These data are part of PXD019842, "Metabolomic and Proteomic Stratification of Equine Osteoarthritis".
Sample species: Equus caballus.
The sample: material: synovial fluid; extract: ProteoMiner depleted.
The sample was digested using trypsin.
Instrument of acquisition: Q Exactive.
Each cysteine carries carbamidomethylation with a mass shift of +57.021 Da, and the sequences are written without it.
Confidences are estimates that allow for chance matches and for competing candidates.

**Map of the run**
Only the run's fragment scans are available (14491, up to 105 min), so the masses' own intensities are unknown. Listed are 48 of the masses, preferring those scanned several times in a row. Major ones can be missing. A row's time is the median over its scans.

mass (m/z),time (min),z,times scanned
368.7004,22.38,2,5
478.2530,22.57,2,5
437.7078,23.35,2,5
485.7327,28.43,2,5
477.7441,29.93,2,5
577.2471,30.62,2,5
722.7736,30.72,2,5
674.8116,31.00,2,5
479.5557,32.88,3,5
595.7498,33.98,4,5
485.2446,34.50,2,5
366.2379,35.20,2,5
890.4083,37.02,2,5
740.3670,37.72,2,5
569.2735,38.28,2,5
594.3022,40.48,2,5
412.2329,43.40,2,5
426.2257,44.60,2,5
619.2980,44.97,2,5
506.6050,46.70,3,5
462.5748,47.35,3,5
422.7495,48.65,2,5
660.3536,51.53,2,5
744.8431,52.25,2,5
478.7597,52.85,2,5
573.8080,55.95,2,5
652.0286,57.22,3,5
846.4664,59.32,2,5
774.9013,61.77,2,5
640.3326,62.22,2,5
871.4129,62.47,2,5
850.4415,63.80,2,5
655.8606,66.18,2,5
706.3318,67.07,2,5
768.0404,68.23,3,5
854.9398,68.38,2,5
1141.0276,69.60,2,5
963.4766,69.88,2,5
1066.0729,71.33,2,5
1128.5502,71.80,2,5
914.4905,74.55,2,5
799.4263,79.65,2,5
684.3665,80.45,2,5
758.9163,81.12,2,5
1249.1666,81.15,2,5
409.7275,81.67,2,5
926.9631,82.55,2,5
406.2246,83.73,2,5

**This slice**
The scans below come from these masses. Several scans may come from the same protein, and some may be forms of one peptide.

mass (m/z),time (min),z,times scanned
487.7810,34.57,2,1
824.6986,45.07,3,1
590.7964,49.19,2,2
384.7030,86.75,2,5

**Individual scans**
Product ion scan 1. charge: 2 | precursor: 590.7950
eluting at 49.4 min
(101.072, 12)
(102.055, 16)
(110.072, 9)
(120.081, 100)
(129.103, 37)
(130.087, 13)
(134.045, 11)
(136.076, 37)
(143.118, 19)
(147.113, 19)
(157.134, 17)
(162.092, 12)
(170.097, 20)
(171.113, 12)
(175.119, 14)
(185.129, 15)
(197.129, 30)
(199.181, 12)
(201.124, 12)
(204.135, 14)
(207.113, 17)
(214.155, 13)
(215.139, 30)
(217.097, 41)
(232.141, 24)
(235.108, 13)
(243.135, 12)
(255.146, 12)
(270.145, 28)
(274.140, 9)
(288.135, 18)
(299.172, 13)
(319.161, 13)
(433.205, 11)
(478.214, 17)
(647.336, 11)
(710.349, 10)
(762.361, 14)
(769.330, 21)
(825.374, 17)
Top hit: FSALDLTNN[+0.9840]GK
Assignment confidence: 98%
Other candidates: n/a
Fragment ions: [(120.081, "immonium F"), (129.103, "y_1-H2O"), (130.087, "y_1-NH3"), (147.113, "y_1"), (204.135, "y_2"), (207.113, "a_2"), (217.097, "b_2-H2O"), (235.108, "b_2"), (288.135, "b_3-H2O"), (319.161, "y_3"), (433.205, "y_4"), (647.336, "b_6"), (762.361, "y_7")]

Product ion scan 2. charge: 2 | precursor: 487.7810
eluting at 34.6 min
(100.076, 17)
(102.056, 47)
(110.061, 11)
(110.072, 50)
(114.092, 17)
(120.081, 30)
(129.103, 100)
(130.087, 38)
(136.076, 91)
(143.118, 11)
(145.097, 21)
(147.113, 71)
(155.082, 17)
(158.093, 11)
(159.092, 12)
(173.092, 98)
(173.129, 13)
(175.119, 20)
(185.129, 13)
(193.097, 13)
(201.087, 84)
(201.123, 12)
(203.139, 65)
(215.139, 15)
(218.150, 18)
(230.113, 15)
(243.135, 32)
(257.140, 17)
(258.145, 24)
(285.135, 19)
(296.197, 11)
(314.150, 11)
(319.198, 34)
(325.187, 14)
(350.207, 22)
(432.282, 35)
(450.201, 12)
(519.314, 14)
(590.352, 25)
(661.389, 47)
Top hit: AEIAASITAK
Assignment confidence: 99%
Other candidates: n/a
Fragment ions: [(102.056, "immonium E"), (129.103, "y_1-H2O"), (130.087, "y_1-NH3"), (147.113, "y_1"), (173.092, "a_2"), (201.087, "b_2"), (201.123, "y_2-NH3"), (218.150, "y_2"), (230.113, "internal AAS"), (319.198, "y_3"), (432.282, "y_4"), (519.314, "y_5"), (590.352, "y_6"), (661.389, "y_7")]

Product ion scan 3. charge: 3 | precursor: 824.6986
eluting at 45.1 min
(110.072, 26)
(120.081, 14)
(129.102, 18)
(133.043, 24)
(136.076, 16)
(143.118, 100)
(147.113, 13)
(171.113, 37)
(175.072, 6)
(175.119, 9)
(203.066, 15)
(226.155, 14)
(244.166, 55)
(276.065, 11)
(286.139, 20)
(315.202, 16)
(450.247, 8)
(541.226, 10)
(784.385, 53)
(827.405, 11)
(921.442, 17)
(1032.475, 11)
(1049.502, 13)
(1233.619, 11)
Top hit: GIDSCDGDSGGAFAIQHPNEEAPK
Assignment confidence: 90%
Other candidates: n/a
Fragment ions: [(110.072, "immonium H"), (120.081, "immonium F"), (129.102, "y_1-H2O"), (133.043, "immonium C(cam)"), (143.118, "a_2"), (147.113, "y_1"), (171.113, "b_2"), (175.072, "internal DS-CO"), (203.066, "internal DS"), (226.155, "y_2-H2O"), (244.166, "y_2"), (276.065, "internal CD"), (286.139, "b_3"), (315.202, "y_3"), (450.247, "internal AIQH"), (541.226, "internal PNEEA"), (784.385, "y_7"), (921.442, "y_8"), (1032.475, "y_9-NH3"), (1049.502, "y_9"), (1233.619, "y_11")]

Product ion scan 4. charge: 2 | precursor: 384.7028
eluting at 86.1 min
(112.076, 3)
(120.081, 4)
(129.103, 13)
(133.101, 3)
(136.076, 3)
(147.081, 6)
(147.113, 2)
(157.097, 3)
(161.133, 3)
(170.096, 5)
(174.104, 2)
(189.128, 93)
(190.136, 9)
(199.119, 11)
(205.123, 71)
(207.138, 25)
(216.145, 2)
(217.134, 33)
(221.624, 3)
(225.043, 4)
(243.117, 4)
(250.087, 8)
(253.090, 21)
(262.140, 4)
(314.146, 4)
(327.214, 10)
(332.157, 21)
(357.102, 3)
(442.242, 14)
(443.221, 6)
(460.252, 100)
Top hit: no reliable match

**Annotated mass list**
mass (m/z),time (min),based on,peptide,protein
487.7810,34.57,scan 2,AEIAASITAK,APOB
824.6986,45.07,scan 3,GIDSCDGDSGGAFAIQHPNEEAPK,C1S
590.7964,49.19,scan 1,FSALDLTNN[+0.9840]GK,APOB
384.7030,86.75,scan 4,unassigned,-

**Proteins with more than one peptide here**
- Scans 1 and 2: 2 peptides of Apolipoprotein B (APOB, A0A3Q2HRX3). These scans cover residues 1797-1807 and 2782-2791 of its 4562 residues.